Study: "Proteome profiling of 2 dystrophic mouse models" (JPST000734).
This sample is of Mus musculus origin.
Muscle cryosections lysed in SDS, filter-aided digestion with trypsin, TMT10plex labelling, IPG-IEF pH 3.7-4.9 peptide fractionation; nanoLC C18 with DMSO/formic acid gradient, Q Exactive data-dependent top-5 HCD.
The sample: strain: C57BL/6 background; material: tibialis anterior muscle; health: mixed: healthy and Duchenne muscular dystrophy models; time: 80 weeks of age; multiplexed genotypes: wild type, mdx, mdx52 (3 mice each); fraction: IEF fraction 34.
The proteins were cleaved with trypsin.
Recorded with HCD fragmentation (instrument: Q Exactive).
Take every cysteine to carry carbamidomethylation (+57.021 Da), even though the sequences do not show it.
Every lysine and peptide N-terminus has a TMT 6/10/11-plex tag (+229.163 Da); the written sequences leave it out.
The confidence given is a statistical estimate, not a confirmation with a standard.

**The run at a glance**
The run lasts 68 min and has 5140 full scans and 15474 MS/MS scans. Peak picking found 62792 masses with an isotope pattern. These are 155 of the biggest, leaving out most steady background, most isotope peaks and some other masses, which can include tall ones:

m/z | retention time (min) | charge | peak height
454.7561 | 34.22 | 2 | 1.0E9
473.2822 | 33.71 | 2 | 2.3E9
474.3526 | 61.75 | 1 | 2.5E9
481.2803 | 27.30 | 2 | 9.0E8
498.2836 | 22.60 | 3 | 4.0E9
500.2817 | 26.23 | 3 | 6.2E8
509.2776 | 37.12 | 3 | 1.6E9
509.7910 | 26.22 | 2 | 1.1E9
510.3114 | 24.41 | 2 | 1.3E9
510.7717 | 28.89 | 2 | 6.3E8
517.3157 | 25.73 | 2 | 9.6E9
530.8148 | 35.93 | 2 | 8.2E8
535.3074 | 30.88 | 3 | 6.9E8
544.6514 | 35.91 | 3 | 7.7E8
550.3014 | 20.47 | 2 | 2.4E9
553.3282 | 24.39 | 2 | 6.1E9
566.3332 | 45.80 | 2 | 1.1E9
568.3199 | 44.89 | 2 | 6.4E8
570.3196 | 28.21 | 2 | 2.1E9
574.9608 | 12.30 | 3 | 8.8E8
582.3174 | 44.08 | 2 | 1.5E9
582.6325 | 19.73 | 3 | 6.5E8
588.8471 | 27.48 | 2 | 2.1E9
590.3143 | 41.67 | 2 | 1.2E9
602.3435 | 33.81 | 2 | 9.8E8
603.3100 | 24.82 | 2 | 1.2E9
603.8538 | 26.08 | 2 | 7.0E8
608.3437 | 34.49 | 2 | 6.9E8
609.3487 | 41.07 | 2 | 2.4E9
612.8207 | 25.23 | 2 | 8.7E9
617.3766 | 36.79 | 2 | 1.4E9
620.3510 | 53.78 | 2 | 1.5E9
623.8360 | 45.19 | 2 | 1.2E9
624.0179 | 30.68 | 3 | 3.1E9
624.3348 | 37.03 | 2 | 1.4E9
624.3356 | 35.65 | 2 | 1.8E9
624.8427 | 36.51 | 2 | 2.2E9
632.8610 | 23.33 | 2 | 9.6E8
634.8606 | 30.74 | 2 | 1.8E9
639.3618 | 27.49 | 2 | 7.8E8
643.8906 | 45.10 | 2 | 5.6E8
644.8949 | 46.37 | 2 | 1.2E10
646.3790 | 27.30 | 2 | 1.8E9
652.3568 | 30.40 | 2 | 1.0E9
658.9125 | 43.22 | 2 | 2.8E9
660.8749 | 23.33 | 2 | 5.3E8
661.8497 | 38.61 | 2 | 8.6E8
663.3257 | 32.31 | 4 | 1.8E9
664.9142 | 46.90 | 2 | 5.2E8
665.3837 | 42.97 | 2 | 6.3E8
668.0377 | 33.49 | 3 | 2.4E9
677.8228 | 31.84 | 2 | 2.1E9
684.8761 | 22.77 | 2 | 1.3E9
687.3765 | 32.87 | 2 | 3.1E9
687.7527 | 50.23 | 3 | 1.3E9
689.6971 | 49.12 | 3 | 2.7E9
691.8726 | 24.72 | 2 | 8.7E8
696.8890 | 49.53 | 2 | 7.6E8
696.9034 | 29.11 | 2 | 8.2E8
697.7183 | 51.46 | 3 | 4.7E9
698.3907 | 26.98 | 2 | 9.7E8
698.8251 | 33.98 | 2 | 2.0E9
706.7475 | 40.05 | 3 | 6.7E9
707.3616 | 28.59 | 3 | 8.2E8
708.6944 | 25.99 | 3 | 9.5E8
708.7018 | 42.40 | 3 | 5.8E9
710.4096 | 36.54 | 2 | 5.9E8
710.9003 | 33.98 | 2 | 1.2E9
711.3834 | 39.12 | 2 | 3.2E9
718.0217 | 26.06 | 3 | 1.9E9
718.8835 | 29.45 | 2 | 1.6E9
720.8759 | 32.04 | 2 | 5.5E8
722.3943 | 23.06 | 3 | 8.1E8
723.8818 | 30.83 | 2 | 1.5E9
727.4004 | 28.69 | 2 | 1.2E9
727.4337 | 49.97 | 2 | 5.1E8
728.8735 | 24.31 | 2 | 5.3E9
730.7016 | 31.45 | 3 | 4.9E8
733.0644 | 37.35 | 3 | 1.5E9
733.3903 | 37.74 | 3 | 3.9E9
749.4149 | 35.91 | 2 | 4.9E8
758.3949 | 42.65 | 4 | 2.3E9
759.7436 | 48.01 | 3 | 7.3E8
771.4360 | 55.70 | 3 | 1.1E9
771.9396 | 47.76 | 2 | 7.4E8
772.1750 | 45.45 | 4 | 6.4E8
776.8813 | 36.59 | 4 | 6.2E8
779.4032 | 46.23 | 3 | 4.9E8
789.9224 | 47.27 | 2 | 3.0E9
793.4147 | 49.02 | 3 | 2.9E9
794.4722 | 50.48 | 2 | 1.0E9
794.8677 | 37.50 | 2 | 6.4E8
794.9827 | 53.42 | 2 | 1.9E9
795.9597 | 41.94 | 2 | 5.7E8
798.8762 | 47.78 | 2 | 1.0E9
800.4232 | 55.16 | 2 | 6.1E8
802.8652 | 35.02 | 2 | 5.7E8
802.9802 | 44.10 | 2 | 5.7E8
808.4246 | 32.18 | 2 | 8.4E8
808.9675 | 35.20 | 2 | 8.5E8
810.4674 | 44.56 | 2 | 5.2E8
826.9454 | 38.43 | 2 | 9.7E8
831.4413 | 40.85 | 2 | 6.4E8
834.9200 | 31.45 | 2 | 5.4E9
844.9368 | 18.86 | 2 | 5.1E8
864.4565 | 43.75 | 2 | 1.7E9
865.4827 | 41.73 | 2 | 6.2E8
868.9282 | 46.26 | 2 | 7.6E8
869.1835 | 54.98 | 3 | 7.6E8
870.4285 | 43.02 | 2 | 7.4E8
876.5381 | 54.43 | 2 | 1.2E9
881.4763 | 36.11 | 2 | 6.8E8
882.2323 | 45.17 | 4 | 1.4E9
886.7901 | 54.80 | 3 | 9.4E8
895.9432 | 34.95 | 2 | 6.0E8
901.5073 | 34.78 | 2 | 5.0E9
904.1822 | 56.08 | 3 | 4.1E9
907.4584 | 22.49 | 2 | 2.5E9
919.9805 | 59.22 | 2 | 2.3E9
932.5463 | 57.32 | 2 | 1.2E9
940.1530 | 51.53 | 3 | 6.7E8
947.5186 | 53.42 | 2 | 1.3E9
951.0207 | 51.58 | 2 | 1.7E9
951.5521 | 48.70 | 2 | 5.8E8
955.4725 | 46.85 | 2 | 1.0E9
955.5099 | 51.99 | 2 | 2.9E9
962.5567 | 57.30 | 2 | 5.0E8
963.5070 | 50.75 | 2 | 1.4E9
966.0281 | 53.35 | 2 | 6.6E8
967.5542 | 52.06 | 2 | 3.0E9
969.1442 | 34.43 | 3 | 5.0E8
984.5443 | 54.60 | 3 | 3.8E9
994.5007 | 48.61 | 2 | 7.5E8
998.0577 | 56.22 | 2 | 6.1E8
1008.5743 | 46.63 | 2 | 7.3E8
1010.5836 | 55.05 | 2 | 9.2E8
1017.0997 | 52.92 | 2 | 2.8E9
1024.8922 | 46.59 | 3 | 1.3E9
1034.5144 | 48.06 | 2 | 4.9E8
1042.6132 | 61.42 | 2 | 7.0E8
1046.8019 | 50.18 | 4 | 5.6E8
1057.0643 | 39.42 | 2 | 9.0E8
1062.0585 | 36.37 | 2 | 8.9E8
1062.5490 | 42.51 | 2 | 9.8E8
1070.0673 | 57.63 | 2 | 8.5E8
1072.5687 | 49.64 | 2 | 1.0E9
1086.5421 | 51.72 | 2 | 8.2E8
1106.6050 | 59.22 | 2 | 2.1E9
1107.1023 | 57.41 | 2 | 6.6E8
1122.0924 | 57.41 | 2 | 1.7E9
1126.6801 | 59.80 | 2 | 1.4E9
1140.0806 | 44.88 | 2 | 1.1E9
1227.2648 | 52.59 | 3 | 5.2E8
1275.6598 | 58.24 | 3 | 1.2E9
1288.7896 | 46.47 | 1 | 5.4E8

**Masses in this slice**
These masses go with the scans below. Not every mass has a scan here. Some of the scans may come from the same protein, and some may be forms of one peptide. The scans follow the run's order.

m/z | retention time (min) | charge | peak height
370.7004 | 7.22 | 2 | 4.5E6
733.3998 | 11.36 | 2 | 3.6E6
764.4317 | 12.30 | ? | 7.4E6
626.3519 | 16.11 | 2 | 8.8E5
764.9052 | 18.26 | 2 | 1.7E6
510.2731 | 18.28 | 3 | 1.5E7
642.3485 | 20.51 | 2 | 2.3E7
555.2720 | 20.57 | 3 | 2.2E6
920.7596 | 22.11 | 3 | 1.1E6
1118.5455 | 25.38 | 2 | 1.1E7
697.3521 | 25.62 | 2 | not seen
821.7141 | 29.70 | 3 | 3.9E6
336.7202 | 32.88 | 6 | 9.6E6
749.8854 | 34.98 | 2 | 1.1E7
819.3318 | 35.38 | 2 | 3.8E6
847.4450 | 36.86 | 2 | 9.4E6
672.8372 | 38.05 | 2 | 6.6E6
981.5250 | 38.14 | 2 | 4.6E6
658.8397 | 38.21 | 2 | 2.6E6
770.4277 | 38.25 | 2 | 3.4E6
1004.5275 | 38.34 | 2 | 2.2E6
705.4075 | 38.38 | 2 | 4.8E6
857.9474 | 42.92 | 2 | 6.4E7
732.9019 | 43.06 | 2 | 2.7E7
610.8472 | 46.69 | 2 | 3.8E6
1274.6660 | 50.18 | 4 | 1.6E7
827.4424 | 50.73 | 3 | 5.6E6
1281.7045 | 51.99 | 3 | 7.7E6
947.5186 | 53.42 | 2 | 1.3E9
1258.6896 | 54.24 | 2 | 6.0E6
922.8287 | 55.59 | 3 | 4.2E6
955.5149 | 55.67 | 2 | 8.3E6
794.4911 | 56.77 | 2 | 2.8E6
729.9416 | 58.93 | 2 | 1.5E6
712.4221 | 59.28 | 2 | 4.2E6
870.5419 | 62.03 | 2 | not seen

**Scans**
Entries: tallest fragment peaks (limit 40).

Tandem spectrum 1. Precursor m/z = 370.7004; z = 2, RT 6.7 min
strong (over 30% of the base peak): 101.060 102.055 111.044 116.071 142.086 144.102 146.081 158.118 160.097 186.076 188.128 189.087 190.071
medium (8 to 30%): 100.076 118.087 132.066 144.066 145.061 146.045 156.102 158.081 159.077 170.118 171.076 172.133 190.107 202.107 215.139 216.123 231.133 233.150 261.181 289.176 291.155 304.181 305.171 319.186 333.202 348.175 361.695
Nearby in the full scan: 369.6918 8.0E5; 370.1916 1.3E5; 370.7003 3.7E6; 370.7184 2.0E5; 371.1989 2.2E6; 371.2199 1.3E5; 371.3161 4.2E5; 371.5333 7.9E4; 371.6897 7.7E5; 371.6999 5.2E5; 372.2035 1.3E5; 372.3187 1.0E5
Shortlist: no reliable match

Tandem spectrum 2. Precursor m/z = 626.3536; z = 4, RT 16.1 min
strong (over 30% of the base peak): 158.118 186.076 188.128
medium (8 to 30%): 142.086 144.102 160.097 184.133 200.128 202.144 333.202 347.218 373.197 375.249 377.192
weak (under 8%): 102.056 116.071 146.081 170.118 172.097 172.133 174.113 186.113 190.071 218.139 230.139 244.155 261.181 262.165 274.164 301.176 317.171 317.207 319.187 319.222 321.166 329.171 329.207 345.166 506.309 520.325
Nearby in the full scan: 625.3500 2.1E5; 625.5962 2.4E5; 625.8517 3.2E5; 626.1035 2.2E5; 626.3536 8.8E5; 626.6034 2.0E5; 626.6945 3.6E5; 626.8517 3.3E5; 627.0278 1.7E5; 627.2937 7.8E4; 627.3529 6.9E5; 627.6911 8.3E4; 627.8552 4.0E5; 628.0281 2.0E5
Shortlist: not identified

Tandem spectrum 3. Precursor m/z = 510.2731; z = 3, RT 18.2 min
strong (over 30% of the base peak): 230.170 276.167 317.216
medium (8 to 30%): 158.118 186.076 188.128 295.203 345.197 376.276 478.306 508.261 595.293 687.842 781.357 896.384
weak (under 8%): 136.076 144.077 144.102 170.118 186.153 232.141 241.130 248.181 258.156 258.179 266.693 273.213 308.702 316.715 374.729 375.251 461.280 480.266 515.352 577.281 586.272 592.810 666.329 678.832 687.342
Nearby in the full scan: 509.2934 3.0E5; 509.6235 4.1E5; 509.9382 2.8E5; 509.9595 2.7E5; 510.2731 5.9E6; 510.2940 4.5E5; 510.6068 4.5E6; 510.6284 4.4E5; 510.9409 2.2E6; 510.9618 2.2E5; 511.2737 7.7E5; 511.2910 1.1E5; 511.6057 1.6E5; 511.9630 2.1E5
Shortlist:
* DYSADDTRK	firm, 99%
Matched peaks:
y1	376.276
y2 2+	266.693
y3 2+	317.216
y4 2+	374.729
y8 2+	592.810
b1	345.197
b2	508.261
b3	595.293
b4	666.329
b5	781.357
b6	896.384
y2-NH3	515.352
y2-NH3 2+	258.179
y3-NH3 2+	308.702
a2	480.266
internal TR	258.156
imm. Y	136.076
cleaved tag	230.170

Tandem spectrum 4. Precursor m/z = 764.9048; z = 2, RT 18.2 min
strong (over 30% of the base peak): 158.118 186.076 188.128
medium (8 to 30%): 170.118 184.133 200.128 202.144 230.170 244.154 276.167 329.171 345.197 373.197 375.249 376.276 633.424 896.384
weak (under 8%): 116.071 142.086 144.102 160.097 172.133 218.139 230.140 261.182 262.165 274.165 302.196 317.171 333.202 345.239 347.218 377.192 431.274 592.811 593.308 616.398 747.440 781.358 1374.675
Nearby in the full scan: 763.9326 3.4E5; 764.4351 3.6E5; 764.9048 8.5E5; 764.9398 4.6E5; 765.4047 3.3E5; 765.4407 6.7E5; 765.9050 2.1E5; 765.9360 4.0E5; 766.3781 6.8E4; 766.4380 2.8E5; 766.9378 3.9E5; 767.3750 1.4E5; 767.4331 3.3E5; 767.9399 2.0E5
The same neutral mass as scan 3, at another charge and at about the same time. Recurring here: scan 3's b1, b5, b6, y1 and y8 2+.
Shortlist:
* DYSADDTRK	good, 90%
Matched peaks:
y1	376.276
y3	633.424
y8 2+	592.811
b1	345.197
b5	781.358
b6	896.384
y3-NH3	616.398
cleaved tag	230.170
y8 2+ isotope	593.308

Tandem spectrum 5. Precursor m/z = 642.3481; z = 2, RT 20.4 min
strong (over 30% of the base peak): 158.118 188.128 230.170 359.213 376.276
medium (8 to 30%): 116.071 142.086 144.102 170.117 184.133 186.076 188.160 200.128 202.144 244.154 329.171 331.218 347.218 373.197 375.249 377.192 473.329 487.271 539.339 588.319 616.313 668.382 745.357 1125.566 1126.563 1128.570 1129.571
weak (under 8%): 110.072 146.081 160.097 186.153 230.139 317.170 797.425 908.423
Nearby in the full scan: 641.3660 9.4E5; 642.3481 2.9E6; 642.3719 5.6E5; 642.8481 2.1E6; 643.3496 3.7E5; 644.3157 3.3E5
Shortlist:
* SPSDEYK	tentative, 45%
Matched peaks:
y1	376.276
y2	539.339
y3	668.382
b4	616.313
b5	745.357
b6	908.423
a4	588.319
cleaved tag	230.170

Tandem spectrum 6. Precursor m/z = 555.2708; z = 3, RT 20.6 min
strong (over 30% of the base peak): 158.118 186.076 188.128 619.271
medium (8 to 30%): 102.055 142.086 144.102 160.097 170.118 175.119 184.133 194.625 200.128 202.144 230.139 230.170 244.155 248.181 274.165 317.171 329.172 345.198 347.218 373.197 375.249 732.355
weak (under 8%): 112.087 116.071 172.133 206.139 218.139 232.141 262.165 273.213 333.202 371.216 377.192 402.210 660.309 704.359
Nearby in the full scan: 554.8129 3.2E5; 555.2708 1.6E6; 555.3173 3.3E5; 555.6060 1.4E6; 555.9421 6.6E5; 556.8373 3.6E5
Shortlist:
* DGCGLETAAGN[+0.9840]GRR	tentative, 60%
Matched peaks:
y1	175.119
y3 2+	194.625
y8 2+	402.210
y13 2+	660.309
b1	345.198
b4	619.271
b5	732.355
y3-NH3	371.216
a5	704.359
imm. E	102.055
imm. R-NH3	112.087
cleaved tag	230.170

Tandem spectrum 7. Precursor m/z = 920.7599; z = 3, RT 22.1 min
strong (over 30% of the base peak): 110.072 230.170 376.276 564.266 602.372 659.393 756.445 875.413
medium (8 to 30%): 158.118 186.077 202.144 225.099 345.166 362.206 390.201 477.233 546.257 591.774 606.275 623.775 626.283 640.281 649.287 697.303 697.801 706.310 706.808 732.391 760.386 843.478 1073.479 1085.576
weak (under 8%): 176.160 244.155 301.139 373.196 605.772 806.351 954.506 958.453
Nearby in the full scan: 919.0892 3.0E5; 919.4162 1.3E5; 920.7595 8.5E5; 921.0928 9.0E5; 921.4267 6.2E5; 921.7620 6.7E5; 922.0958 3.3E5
Shortlist:
* CSSPVDM[+15.9949]DHSNAEGGQSPGPEK	firm, 99%
Matched peaks:
y1	376.276
y3	602.372
y4	659.393
y5	756.445
y6	843.478
y9	1085.576
b1	390.201
b2	477.233
b3	564.266
b5	760.386
b6	875.413
y2-H2O 2+	244.155
y7-NH3	954.506
b3-H2O	546.257
b7-CH4SO	958.453
b8-CH4SO	1073.479
a1	362.206
a5	732.391
internal HS	225.099
imm. H	110.072
cleaved tag	230.170

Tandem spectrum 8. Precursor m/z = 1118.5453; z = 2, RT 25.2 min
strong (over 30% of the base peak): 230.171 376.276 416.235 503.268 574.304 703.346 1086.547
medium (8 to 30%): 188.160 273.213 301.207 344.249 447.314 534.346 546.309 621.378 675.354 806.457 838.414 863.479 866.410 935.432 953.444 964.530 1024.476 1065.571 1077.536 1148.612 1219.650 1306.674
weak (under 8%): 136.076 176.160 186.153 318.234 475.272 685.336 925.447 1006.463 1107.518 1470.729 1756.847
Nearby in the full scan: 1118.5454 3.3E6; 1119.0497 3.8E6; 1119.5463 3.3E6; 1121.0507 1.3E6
Shortlist:
* ADSAEYSAM[+15.9949]TTGGQSSAK	firm, 99%
Matched peaks:
y1	376.276
y2	447.314
y3	534.346
y4	621.378
y6	806.457
y7	863.479
y8	964.530
y9	1065.571
b1	301.207
b2	416.235
b3	503.268
b4	574.304
b5	703.346
b6	866.410
b7	953.444
b8	1024.476
y10-CH4SO	1148.612
y11-CH4SO	1219.650
y12-CH4SO	1306.674
y16-CH4SO	1756.847
b5-H2O	685.336
b7-H2O	935.432
b8-H2O	1006.463
b9-CH4SO	1107.518
a1	273.213
a3	475.272
a4	546.309
a5	675.354
a6	838.414
a7	925.447
prec-CH4SO 2+	1086.547
imm. Y	136.076
cleaved tag	230.171

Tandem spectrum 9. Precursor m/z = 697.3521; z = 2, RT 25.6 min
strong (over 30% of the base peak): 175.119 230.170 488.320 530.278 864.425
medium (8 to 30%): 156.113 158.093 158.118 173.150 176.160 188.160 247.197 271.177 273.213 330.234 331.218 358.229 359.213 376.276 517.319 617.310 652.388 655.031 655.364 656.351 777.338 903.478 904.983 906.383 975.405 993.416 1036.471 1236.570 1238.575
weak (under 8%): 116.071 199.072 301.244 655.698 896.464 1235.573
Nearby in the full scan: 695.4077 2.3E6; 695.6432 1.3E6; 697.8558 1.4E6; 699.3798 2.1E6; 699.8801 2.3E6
Shortlist:
* QGDSCESIIR	firm, 99%
Matched peaks:
y1	175.119
y4	488.320
y7	864.425
y9	1036.471
b1	358.229
b3	530.278
b4	617.310
b5	777.338
b6	906.383
b7	993.416
y1-NH3	158.093
y2-NH3	271.177
b7-H2O	975.405
a1	330.234
cleaved tag	230.170

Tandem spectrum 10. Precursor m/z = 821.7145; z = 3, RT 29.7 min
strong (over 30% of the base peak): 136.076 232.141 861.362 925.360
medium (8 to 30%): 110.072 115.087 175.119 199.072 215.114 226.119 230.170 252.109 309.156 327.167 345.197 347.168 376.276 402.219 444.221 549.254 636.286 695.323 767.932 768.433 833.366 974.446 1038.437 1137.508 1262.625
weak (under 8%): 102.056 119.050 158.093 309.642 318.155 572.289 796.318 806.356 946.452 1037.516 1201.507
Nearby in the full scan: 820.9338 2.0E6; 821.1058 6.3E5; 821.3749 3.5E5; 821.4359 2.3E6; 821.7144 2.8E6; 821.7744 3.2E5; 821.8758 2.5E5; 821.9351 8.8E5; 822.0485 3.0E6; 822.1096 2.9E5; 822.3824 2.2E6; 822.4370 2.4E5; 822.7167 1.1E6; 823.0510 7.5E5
Shortlist:
* DM[+15.9949]GSCEIYPQTIQHNPN[+0.9840]GR	firm, 98%
Matched peaks:
y1	175.119
y2	232.141
y3	347.168
y4	444.221
y6	695.323
y9	1037.516
y11	1262.625
b1	345.197
b3	549.254
b4	636.286
b5	796.318
b6	925.360
b7	1038.437
b8	1201.507
y1-NH3	158.093
y2-NH3	215.114
y7-NH3	806.356
b4-CH4SO	572.289
b6-CH4SO	861.362
b7-CH4SO	974.446
b8-CH4SO	1137.508
internal PQ	226.119
internal HN	252.109
internal PQT-H2O	309.156
internal PQT	327.167
imm. E	102.056
imm. H	110.072
imm. Y	136.076
cleaved tag	230.170

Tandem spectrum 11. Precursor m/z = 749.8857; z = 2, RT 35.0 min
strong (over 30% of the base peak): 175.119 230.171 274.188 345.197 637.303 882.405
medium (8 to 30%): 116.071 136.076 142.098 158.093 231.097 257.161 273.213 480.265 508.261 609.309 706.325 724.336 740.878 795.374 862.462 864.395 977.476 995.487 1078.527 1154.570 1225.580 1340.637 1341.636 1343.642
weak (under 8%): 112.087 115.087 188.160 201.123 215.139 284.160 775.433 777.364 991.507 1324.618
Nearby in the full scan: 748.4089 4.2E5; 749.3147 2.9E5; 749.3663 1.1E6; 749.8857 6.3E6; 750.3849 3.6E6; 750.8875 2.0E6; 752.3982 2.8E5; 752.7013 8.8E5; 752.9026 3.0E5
Shortlist:
* DYESASLTEVR	firm, 99%
Matched peaks:
y1	175.119
y2	274.188
y7	775.433
y8	862.462
y9	991.507
y10	1154.570
b1	345.197
b2	508.261
b3	637.303
b4	724.336
b5	795.374
b6	882.405
b7	995.487
b9	1225.580
y1-NH3	158.093
y2-NH3	257.161
b4-H2O	706.325
b5-H2O	777.364
b6-H2O	864.395
b7-H2O	977.476
b8-H2O	1078.527
a2	480.265
a3	609.309
prec-H2O 2+	740.878
internal SL	201.123
internal LT	215.139
internal TE	231.097
imm. R-NH3	112.087
imm. Y	136.076
cleaved tag	230.171

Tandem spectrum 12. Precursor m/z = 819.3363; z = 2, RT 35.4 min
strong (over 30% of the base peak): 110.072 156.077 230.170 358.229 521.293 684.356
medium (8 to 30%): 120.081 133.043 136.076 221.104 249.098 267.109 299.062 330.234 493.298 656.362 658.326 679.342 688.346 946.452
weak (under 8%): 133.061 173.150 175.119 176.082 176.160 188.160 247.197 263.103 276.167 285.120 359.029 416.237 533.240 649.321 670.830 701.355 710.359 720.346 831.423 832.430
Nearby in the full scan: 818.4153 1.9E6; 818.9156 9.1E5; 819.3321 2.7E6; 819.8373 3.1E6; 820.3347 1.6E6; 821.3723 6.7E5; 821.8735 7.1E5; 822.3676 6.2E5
Shortlist:
* QYYFDCSCEH	firm, 99%
Matched peaks:
y1	156.077
y2	285.120
b1	358.229
b2	521.293
b3	684.356
b4	831.423
b5	946.452
y2-H2O	267.109
a1	330.234
a2	493.298
a3	656.362
internal FD	263.103
imm. H	110.072
imm. F	120.081
imm. C(cam)	133.043
imm. Y	136.076
cleaved tag	230.170

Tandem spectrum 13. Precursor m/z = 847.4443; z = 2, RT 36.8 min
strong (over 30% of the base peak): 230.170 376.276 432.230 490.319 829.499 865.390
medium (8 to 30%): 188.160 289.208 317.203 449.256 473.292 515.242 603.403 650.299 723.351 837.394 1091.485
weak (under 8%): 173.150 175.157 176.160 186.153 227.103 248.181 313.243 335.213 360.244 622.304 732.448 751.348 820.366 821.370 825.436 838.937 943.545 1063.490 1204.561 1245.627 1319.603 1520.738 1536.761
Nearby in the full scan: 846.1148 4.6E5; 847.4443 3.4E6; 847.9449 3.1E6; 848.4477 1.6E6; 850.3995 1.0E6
Shortlist:
* SDW[+31.9898]TNPEINK	good, 90%
Matched peaks:
y1	376.276
y2	490.319
y3	603.403
y4	732.448
y5	829.499
y6	943.545
b1	317.203
b2	432.230
b3	650.299
b4	751.348
b5	865.390
b7	1091.485
b8	1204.561
y2-NH3	473.292
y8-NH3	1245.627
a1	289.208
a3	622.304
a4	723.351
a5	837.394
a7	1063.490
prec-NH3 2+	838.937
internal PE	227.103
cleaved tag	230.170

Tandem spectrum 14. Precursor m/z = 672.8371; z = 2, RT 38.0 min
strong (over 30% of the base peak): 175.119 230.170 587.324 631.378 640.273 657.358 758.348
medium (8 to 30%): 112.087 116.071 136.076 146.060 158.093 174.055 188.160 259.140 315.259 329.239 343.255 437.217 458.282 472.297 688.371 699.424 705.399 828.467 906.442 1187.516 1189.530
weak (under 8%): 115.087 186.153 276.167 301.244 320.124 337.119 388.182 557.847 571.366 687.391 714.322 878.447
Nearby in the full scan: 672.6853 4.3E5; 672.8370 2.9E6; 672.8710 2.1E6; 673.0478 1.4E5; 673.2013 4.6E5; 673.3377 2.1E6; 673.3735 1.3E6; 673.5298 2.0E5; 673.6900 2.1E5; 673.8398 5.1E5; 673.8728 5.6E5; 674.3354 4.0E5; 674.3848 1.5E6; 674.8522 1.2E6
Shortlist:
* LEDTW[+31.9898]YTR	good, 90%
Matched peaks:
y1	175.119
y2	276.167
y5	758.348
b1	343.255
b2	472.297
b3	587.324
b4	688.371
b5	906.442
y1-NH3	158.093
y2-NH3	259.140
y4-NH3	640.273
a1	315.259
a5	878.447
internal TW[+31.9898]	320.124
imm. R-NH3	112.087
imm. Y	136.076
cleaved tag	230.170

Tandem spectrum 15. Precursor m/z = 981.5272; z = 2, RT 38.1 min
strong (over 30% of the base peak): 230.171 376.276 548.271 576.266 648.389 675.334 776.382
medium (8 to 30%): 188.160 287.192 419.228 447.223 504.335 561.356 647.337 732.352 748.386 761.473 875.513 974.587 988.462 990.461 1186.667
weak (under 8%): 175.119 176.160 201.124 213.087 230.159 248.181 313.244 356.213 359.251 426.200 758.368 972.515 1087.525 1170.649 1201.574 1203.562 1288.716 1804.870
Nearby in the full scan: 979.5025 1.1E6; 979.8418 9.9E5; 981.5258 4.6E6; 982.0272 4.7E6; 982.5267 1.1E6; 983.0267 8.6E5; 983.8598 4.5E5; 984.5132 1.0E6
Shortlist:
* GCEVTPDVNISGQK	firm, 99%
Matched peaks:
y1	376.276
y2	504.335
y3	561.356
y4	648.389
y5	761.473
y6	875.513
y7	974.587
y9	1186.667
b1	287.192
b2	447.223
b3	576.266
b4	675.334
b5	776.382
b7	988.462
b8	1087.525
b9	1201.574
y1-NH3	359.251
b5-H2O	758.368
a2	419.228
a3	548.271
a4	647.337
a5	748.386
prec-H2O 2+	972.515
internal VT	201.124
internal PD	213.087
internal PDVN	426.200
cleaved tag	230.171

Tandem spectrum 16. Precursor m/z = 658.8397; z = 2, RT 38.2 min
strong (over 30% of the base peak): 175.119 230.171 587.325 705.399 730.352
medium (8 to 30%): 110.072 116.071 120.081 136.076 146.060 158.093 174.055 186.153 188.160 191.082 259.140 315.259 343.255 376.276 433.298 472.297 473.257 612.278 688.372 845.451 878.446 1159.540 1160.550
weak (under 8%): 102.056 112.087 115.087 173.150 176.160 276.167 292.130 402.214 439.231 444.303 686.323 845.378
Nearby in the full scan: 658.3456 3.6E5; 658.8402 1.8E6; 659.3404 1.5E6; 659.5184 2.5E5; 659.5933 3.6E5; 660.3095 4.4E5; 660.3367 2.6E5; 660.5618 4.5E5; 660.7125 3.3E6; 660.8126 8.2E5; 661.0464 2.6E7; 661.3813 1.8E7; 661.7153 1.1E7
Relative to scan 14, this peptide measures about 27.99 Da lighter. Shared peaks include that scan's b1, b2, b3, b4, y1 and y2. Moved by the same mass: scan 14's b5 to 878.446, y5 to 730.352.
Shortlist:
* LEDTW[+3.9949]YTR	good, 90%
Matched peaks:
y1	175.119
y2	276.167
y3	439.231
y5	730.352
y6	845.378
b1	343.255
b2	472.297
b3	587.325
b4	688.372
b5	878.446
y1-NH3	158.093
y2-NH3	259.140
y4-NH3	612.278
a1	315.259
a2	444.303
internal TW[+3.9949]	292.130
imm. E	102.056
imm. R-NH3	112.087
imm. Y	136.076
cleaved tag	230.171

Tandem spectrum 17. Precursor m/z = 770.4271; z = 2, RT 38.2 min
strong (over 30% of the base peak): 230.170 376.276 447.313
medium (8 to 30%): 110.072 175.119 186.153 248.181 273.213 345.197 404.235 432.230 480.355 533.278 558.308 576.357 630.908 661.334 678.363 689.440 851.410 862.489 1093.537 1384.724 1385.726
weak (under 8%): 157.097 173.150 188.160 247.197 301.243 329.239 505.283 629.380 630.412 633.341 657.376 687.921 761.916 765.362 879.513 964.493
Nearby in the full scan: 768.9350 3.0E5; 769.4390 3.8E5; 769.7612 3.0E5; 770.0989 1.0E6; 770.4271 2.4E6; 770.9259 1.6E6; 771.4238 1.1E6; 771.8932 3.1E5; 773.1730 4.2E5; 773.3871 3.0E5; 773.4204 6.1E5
Shortlist:
* DSTQW[+3.9949]LEAK	good, 90%
Matched peaks:
y1	376.276
y2	447.313
y3	576.357
y4	689.440
y5	879.513
b1	345.197
b2	432.230
b3	533.278
b4	661.334
b5	851.410
b6	964.493
b7	1093.537
y5-NH3	862.489
a2	404.235
a3	505.283
a4	633.341
prec-NH3 2+	761.916
cleaved tag	230.170

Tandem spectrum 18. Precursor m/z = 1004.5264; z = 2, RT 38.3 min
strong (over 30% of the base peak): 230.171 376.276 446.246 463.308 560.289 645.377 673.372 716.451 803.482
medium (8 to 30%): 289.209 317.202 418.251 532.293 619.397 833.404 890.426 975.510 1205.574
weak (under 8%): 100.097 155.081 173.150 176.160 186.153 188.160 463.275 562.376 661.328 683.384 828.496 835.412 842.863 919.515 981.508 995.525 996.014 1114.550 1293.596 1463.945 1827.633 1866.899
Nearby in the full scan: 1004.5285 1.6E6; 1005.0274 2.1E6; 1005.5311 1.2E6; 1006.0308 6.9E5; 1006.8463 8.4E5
Shortlist:
* SENICGLSDSPGVSK	firm, 99%
Matched peaks:
y1	376.276
y2	463.308
y3	562.376
y4	619.397
y5	716.451
y6	803.482
b1	317.202
b2	446.246
b3	560.289
b4	673.372
b5	833.404
b6	890.426
b9	1205.574
a1	289.209
a2	418.251
a3	532.293
a4	645.377
prec-H2O 2+	995.525
prec-NH3 2+	996.014
internal PG	155.081
cleaved tag	230.171

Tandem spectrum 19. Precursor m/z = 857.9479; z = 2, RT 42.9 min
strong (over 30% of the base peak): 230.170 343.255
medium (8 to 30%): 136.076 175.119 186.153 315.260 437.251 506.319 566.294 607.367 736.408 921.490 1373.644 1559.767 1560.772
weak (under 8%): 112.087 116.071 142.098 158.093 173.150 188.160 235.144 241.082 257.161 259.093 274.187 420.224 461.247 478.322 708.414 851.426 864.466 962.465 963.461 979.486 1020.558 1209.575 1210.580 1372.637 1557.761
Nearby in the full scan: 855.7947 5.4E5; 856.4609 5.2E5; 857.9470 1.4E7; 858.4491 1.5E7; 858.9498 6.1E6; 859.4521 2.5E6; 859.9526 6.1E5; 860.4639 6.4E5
Shortlist:
* IYTEQGVEEYVR	firm, 99%
Matched peaks:
y1	175.119
y2	274.187
y3	437.251
y4	566.294
y7	851.426
y8	979.486
y10	1209.575
y11	1372.637
b1	343.255
b2	506.319
b3	607.367
b4	736.408
b5	864.466
b6	921.490
b7	1020.558
y1-NH3	158.093
y2-NH3	257.161
y3-NH3	420.224
y8-NH3	962.465
a1	315.260
a2	478.322
a4	708.414
internal EE-H2O	241.082
internal EE	259.093
imm. R-NH3	112.087
imm. Y	136.076
cleaved tag	230.170
y8-NH3 isotope	963.461
y10 isotope	1210.580
y11 isotope	1373.644

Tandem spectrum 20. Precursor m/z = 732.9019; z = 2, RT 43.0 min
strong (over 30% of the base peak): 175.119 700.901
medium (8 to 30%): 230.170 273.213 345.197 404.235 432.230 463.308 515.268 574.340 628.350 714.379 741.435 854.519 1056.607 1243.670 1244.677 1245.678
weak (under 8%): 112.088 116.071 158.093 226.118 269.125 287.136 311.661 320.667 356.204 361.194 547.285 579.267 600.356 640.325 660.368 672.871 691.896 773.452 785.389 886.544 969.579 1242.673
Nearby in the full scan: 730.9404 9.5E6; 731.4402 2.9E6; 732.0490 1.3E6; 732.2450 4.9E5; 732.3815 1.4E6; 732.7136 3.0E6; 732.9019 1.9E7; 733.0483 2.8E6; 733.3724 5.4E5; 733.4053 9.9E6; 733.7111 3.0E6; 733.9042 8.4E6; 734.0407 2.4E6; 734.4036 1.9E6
Shortlist:
* DSM[+15.9949]ILLGSVER	firm, 99%
Matched peaks:
y1	175.119
y5	547.285
y6	660.368
y7	773.452
y8	886.544
b1	345.197
b2	432.230
b3	579.267
y1-NH3	158.093
y2-NH3	287.136
y9-CH4SO	969.579
y10-CH4SO	1056.607
b3-CH4SO	515.268
b4-CH4SO	628.350
b5-CH4SO	741.435
b6-CH4SO	854.519
a2	404.235
prec-CH4SO 2+	700.901
imm. R-NH3	112.088
cleaved tag	230.170

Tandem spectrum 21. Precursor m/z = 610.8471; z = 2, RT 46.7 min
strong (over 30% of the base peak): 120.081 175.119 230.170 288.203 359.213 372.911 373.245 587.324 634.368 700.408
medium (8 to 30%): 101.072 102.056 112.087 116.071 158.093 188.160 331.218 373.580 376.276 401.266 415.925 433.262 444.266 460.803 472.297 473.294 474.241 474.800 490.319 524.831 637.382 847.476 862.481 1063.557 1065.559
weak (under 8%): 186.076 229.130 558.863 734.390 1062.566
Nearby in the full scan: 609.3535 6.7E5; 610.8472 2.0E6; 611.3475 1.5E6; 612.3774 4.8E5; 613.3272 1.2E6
Shortlist:
* EIDLFQAR	firm, 99%
Matched peaks:
y1	175.119
y5	634.368
y7	862.481
b1	359.213
b2	472.297
b3	587.324
b4	700.408
b5	847.476
y1-NH3	158.093
y2-NH3	229.130
a1	331.218
imm. Q	101.072
imm. E	102.056
imm. R-NH3	112.087
imm. F	120.081
cleaved tag	230.170

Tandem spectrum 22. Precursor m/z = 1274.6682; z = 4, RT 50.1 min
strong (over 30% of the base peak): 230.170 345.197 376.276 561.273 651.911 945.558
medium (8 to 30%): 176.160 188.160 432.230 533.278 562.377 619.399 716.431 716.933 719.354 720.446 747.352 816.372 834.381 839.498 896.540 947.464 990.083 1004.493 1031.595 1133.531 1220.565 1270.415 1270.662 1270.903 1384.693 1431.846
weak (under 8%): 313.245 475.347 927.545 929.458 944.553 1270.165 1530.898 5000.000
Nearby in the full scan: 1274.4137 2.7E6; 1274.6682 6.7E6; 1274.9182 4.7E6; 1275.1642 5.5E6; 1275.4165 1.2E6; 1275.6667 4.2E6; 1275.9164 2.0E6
Shortlist:
* DSEWSLGESPAGGEEQDKQNANSQLSTLFVEKPQTGSVK selected as M+1	good, 95%
Matched peaks:
y1	376.276
y2	475.347
y3	562.377
y4	619.399
y5	720.446
y7	945.558
y8 2+	651.911
y9	1431.846
y9 2+	716.431
y11 2+	839.498
y14 2+	990.083
b1	345.197
b2	432.230
b3	561.273
b4	747.352
b5	834.381
b6	947.464
b7	1004.493
b8	1133.531
b9	1220.565
y7-H2O	927.545
b5-H2O	816.372
b6-H2O	929.458
a3	533.278
a4	719.354
prec-NH3 4+	1270.165
cleaved tag	230.170
y9 2+ isotope	716.933
prec-NH3 4+ isotope	1270.415
prec-NH3 4+ 2nd isotope	1270.662
prec-NH3 4+ 3rd isotope	1270.903

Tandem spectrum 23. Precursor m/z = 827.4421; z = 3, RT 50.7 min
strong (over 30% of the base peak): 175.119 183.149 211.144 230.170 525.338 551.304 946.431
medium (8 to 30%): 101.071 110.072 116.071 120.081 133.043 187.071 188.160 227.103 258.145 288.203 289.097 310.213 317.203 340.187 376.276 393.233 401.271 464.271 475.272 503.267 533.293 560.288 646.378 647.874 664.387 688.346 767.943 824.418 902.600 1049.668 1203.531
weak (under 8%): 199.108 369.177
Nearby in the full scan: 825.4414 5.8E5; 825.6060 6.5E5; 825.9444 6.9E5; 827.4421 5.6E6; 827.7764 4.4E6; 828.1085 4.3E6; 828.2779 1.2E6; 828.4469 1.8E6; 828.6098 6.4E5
Shortlist:
* SGEGQE[+14.0157]DAGELDFSGLLKR	fair, 75%
* SGEGQED[+14.0157]AGELDFSGLLKR	speculative, 15%
Same sequence; the site is what is uncertain.
Matched peaks (best match):
y1	175.119
y6	902.600
y7	1049.668
y7 2+	525.338
y12 2+	767.943
b1	317.203
b3	503.267
b4	560.288
b5	688.346
b7	946.431
b10	1203.531
a3	475.272
internal SGL	258.145
imm. Q	101.071
imm. F	120.081
cleaved tag	230.170

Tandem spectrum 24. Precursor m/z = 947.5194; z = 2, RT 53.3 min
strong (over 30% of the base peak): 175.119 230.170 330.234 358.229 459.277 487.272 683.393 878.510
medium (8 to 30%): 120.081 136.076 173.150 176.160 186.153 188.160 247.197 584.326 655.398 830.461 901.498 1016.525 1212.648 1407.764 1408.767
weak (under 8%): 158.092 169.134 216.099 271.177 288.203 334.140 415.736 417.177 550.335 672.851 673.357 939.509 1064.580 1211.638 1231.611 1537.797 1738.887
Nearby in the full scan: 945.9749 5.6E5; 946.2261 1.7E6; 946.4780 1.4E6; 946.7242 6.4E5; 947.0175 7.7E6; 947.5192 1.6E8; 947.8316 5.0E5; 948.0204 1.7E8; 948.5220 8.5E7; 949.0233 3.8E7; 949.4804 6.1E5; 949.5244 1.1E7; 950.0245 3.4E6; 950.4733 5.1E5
Shortlist:
* QEPVFADTNLYVLR	firm, 99%
Matched peaks:
y1	175.119
y2	288.203
y4	550.335
y7	878.510
y9	1064.580
y10	1211.638
y12	1407.764
b1	358.229
b2	487.272
b3	584.326
b4	683.393
b5	830.461
b6	901.498
b7	1016.525
b9	1231.611
y1-NH3	158.092
y2-NH3	271.177
a1	330.234
a2	459.277
a4	655.398
internal TN	216.099
internal FAD	334.140
imm. F	120.081
imm. Y	136.076
cleaved tag	230.170
y10 isotope	1212.648
y12 isotope	1408.767

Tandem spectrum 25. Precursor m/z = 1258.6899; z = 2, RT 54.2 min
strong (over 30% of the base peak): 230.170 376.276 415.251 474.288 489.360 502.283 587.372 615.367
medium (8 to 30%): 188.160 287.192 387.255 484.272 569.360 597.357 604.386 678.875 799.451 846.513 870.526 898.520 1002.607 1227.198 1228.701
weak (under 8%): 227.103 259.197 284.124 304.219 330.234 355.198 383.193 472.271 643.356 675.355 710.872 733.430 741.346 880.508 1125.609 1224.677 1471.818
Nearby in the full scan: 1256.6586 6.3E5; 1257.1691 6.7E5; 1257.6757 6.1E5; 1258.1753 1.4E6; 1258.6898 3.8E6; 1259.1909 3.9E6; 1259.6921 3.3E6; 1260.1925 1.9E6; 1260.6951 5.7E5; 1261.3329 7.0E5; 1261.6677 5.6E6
Shortlist:
* GQSLPSVM[+15.9949]GSVPEGVLEDIK	firm, 99%
Matched peaks:
y1	376.276
y2	489.360
y3	604.386
y4	733.430
y5	846.513
y7	1002.607
y9	1228.701
y12	1471.818
b1	287.192
b2	415.251
b3	502.283
b4	615.367
b6	799.451
b7	898.520
b3-H2O	484.272
b4-H2O	597.357
b7-H2O	880.508
b10-CH4SO	1125.609
b11-CH4SO	1224.677
a1	259.197
a2	387.255
a3	474.288
a4	587.372
a7	870.526
internal PE	227.103
internal PEG	284.124
internal VPEG	383.193
cleaved tag	230.170

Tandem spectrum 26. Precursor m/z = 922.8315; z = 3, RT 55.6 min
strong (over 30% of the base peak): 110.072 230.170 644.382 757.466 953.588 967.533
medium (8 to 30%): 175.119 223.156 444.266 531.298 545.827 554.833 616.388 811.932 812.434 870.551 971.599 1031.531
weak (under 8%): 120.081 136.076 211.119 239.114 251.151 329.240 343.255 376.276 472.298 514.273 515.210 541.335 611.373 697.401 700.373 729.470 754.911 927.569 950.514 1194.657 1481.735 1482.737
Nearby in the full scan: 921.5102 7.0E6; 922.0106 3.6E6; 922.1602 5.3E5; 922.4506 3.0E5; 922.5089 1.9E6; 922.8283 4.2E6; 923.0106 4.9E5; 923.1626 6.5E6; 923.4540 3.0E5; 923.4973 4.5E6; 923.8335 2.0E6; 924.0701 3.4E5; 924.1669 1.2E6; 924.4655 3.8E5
Shortlist:
* VDSILLTHIGDDNLPGINSM[+15.9949]LQR	firm, 98%
Matched peaks:
y1	175.119
y9	1031.531
b1	329.240
b2	444.266
b3	531.298
b4	644.382
b5	757.466
b6	870.551
b7	971.599
b8 2+	554.833
b9 2+	611.373
b11 2+	697.401
b12 2+	754.911
b13 2+	811.932
y6-CH4SO	700.373
y9-CH4SO	967.533
y11-CH4SO	1194.657
y14-CH4SO	1481.735
b7-H2O	953.588
b8-H2O 2+	545.827
a4	616.388
a5	729.470
internal TH-CO	211.119
internal HI-CO	223.156
internal TH	239.114
internal HI	251.151
imm. H	110.072
cleaved tag	230.170
b13 2+ isotope	812.434
y14-CH4SO isotope	1482.737

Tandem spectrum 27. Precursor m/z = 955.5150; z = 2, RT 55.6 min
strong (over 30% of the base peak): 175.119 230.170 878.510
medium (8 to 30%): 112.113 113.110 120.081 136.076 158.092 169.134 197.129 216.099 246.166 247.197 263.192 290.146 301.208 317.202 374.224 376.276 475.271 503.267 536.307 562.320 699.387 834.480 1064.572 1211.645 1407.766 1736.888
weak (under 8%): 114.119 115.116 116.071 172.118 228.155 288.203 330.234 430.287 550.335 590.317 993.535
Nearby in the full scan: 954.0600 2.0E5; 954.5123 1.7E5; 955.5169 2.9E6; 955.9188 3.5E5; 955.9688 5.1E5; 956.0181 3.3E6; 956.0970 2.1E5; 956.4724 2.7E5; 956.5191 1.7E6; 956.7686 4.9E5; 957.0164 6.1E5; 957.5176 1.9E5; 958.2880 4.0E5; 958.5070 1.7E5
Shortlist: unassigned

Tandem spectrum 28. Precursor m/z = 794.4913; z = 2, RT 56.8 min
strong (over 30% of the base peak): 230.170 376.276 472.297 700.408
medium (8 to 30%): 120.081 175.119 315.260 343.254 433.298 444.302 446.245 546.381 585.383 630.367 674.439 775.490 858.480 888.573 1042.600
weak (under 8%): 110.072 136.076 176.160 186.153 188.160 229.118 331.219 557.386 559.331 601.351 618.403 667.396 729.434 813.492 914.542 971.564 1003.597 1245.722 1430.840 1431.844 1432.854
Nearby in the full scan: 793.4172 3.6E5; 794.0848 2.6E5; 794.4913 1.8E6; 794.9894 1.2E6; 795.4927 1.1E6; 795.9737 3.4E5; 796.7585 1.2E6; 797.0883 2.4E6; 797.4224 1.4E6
Shortlist:
* LEIDLTGALGK	firm, 99%
Matched peaks:
y1	376.276
y2	433.298
y3	546.381
y5	674.439
y6	775.490
y7	888.573
y8	1003.597
y10	1245.722
b1	343.254
b2	472.297
b3	585.383
b4	700.408
b5	813.492
b6	914.542
b7	971.564
b8	1042.600
a1	315.260
a2	444.302
a3	557.386
internal ID	229.118
cleaved tag	230.170

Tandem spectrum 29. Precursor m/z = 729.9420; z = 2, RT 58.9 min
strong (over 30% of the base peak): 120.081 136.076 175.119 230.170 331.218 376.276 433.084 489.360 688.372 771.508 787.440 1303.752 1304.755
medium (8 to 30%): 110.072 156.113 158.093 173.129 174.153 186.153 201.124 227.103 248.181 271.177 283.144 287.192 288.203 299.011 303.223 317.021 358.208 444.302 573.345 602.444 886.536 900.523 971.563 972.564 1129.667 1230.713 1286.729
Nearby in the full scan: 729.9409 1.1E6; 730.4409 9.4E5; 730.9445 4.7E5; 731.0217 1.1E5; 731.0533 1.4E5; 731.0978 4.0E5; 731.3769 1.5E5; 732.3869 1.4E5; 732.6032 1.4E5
Shortlist:
* TLEDVLALSLR	firm, 99%
Matched peaks:
y1	175.119
y2	288.203
y7	771.508
y8	886.536
b1	331.218
b2	444.302
b3	573.345
b4	688.372
b5	787.440
b6	900.523
b7	971.563
y1-NH3	158.093
y2-NH3	271.177
y3-NH3	358.208
a1	303.223
cleaved tag	230.170
b7 isotope	972.564

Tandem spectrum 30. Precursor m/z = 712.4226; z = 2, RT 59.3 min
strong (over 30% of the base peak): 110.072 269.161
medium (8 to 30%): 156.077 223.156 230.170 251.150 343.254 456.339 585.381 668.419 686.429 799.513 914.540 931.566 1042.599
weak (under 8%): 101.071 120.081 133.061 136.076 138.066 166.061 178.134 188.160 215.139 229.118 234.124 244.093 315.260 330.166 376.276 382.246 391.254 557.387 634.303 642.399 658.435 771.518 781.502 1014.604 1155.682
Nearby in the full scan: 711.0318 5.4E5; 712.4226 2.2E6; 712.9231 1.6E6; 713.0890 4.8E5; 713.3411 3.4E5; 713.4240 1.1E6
Shortlist:
* LLETIDQLHL	firm, 99%
Matched peaks:
y2	269.161
y3	382.246
b1	343.254
b2	456.339
b3	585.381
b4	686.429
b5	799.513
b6	914.540
b7	1042.599
b8	1155.682
y2-H2O	251.150
b4-H2O	668.419
b5-H2O	781.502
a1	315.260
a3	557.387
a4	658.435
a5	771.518
a7	1014.604
internal TI	215.139
internal ID	229.118
internal DQ	244.093
internal TID	330.166
imm. Q	101.071
imm. H	110.072
cleaved tag	230.170

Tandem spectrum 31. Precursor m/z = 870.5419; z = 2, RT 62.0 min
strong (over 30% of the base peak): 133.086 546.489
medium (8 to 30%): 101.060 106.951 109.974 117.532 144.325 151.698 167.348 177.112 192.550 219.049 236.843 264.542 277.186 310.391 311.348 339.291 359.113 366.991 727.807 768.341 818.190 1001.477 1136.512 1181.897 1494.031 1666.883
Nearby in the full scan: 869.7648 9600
Shortlist: no reliable match

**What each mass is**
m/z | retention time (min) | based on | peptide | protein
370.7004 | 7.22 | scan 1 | unknown | -
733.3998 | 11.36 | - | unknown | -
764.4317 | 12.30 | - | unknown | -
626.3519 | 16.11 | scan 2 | unknown | -
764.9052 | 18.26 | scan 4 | DYSADDTRK | Dmd
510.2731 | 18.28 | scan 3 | DYSADDTRK | Dmd
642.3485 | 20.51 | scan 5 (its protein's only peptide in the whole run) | SPSDEYK (only a guess) | Mrto4, if the peptide is right (rests on one peptide)
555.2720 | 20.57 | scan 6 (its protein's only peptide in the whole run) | DGCGLETAAGN[+0.9840]GRR (uncertain) | Vbp1, if the peptide is right (rests on one peptide)
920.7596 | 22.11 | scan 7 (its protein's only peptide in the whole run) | CSSPVDM[+15.9949]DHSNAEGGQSPGPEK | Ppp6r2 (rests on one peptide)
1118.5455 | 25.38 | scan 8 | ADSAEYSAM[+15.9949]TTGGQSSAK | Mybpc1
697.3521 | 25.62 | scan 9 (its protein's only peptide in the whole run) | QGDSCESIIR | Lars1 (rests on one peptide)
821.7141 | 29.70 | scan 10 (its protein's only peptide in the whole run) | DM[+15.9949]GSCEIYPQTIQHNPN[+0.9840]GR | Copb2 (rests on one peptide)
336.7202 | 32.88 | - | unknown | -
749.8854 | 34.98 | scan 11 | DYESASLTEVR | Actn2
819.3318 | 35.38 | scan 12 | QYYFDCSCEH | Smyd1
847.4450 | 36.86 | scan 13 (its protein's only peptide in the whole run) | SDW[+31.9898]TNPEINK | Emc8 (rests on one peptide)
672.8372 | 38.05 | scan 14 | LEDTW[+31.9898]YTR | Ano10
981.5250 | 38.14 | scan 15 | GCEVTPDVNISGQK | Fermt2
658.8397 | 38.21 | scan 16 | LEDTW[+3.9949]YTR | Ano10
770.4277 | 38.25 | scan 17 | DSTQW[+3.9949]LEAK | Dmd
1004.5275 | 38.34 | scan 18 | SENICGLSDSPGVSK | Mybpc2
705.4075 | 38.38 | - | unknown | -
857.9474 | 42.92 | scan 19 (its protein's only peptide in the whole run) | IYTEQGVEEYVR | Nt5c1a (rests on one peptide)
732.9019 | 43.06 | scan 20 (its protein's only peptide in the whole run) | DSM[+15.9949]ILLGSVER | Clcn1 (rests on one peptide)
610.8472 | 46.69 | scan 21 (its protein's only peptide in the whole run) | EIDLFQAR | Tab2 (rests on one peptide)
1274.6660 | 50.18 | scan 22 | DSEWSLGESPAGGEEQDKQNANSQLSTLFVEKPQTGSVK selected as M+1 | a variant or close relative of Mybpc1
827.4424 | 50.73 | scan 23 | SGEGQE[+14.0157]DAGELDFSGLLKR (site uncertain) | Mybpc1
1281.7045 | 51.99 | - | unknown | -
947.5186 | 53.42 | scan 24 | QEPVFADTNLYVLR | Smyd1
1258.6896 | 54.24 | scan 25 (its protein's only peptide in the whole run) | GQSLPSVM[+15.9949]GSVPEGVLEDIK | Actr10 (rests on one peptide)
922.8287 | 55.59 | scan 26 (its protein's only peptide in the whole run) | VDSILLTHIGDDNLPGINSM[+15.9949]LQR | Map1b (rests on one peptide)
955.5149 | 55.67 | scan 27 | unknown | -
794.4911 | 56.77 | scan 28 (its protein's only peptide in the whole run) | LEIDLTGALGK | Ttc27 (rests on one peptide)
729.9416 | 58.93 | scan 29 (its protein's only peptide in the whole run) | TLEDVLALSLR | Lama1 (rests on one peptide)
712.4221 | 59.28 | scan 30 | LLETIDQLHL | Actn2
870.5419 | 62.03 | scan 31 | unknown | -

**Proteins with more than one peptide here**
- Scans 3, 4 and 17: 2 peptides of Dystrophin (Dmd, P11531). These scans cover residues 2574-2582 and 2643-2651 of its 3678 residues.
- Scans 8, 22 and 23: 3 peptides of Myosin-binding protein C, slow-type (Mybpc1, D3YU50) or of its close relatives.
- Scans 11 and 30: 2 peptides of Alpha-actinin-2 (Actn2, Q9JI91). These scans cover residues 428-438 and 510-519 of its 894 residues.
- Scans 12 and 24: 2 peptides of Histone-lysine N-methyltransferase Smyd1 (Smyd1, P97443). These scans cover residues 269-278 and 339-352 of its 490 residues.